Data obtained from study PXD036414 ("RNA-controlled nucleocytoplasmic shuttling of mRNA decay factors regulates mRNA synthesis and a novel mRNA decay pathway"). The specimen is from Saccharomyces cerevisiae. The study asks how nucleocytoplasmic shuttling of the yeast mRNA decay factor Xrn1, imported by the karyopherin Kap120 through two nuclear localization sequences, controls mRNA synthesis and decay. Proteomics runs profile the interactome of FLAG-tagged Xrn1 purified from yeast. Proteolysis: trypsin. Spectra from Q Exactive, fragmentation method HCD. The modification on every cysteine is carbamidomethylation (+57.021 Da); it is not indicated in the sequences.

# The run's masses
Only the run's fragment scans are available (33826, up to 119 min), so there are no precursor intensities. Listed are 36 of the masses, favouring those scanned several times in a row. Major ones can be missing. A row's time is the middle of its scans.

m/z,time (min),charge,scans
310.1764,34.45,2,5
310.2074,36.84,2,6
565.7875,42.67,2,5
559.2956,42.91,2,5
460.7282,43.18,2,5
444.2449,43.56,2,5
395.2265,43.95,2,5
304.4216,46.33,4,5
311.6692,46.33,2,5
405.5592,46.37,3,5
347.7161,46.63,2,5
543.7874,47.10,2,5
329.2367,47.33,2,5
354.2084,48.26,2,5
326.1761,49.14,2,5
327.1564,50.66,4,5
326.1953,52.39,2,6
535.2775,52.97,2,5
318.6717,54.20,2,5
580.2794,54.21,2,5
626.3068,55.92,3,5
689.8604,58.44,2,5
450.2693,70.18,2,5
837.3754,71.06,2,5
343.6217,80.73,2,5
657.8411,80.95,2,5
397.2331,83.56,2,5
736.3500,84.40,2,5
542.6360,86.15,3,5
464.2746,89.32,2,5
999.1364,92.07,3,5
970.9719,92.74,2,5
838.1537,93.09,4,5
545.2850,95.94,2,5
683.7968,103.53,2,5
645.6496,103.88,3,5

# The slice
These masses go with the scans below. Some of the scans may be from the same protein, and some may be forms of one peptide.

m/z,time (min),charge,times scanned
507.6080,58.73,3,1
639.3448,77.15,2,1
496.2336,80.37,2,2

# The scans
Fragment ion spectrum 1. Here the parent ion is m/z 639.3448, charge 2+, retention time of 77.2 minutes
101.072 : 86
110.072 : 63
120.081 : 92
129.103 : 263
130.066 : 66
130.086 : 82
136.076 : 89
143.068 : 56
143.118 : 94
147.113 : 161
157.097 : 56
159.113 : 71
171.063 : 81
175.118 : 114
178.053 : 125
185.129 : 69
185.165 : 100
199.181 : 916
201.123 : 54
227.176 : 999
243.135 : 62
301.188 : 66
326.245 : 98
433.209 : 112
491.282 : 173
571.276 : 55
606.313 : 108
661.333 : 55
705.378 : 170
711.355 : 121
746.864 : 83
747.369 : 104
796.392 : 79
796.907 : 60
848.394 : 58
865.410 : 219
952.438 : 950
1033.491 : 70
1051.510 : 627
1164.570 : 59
Possible sequences:
1. LLVSCVDSGSIK (confidence 0.99)
From: Ribosome biogenesis protein NSA1 (NSA1, P53136)
Marked peaks:
ion	m/z
y1	147.113
y5	491.282
y6	606.313
y7	705.378
y8	865.410
y8^2	433.209
y9	952.438
y10	1051.510
b2	227.176
b3	326.245
y1-H2O	129.103
y1-NH3	130.086
y10-H2O	1033.491
a2	199.181
int. SI	201.123

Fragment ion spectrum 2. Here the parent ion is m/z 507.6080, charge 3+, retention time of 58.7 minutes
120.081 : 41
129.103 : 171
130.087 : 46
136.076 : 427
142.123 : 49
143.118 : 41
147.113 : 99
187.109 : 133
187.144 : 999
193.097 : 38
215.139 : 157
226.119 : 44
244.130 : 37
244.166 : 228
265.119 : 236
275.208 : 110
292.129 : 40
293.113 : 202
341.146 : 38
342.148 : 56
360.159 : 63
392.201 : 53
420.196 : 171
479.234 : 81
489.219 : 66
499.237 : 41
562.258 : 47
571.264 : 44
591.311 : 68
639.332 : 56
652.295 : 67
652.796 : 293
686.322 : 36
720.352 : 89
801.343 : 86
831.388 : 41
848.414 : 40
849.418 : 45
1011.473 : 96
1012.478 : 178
Possible sequences:
1. HLKENEALQVDPK (confidence 0.60)
From: Ribosome biogenesis protein NSA1 (NSA1, P53136), if the peptide is right
Marked peaks:
ion	m/z
y1	147.113
y2	244.166
b11^2	639.332
y1-H2O	129.103
y1-NH3	130.087
Probably mixed in: TIYEYQESNDKK/3 at m/z 506.58, with b2 215.139, y2 275.208, y5 591.311, y6 720.352, y7 848.414, y8 1011.473

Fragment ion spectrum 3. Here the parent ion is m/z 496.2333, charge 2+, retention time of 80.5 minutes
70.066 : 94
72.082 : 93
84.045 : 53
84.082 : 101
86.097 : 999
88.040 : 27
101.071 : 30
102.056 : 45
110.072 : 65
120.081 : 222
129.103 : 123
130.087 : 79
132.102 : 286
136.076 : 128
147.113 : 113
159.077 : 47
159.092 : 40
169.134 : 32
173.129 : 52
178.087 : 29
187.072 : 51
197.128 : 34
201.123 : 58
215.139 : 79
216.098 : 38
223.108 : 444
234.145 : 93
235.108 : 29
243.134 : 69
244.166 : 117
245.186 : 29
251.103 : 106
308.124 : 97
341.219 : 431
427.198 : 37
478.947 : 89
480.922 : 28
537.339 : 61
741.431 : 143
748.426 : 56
Possible sequences:
1. DASQEESLI (confidence 0.90)
From: V-type proton ATPase subunit B (VMA2, P16140)
Marked peaks:
ion	m/z
y1	132.102
y2	245.186
b2	187.072
a1	88.040
a2	159.077
imm(E-H2O)	84.045
imm(L/I)	86.097
imm(Q)	101.071
imm(E)	102.056
Probably mixed in: SYGFPVPPK/2 at m/z 496.27, with y1 147.113, y2 244.166, b2 251.103, b3 308.124, y3 341.219, y5 537.339, y7 741.431

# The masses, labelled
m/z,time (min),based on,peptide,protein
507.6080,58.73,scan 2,HLKENEALQVDPK (uncertain),"NSA1, if the peptide is right"
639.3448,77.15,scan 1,LLVSCVDSGSIK,NSA1
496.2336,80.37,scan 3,DASQEESLI,VMA2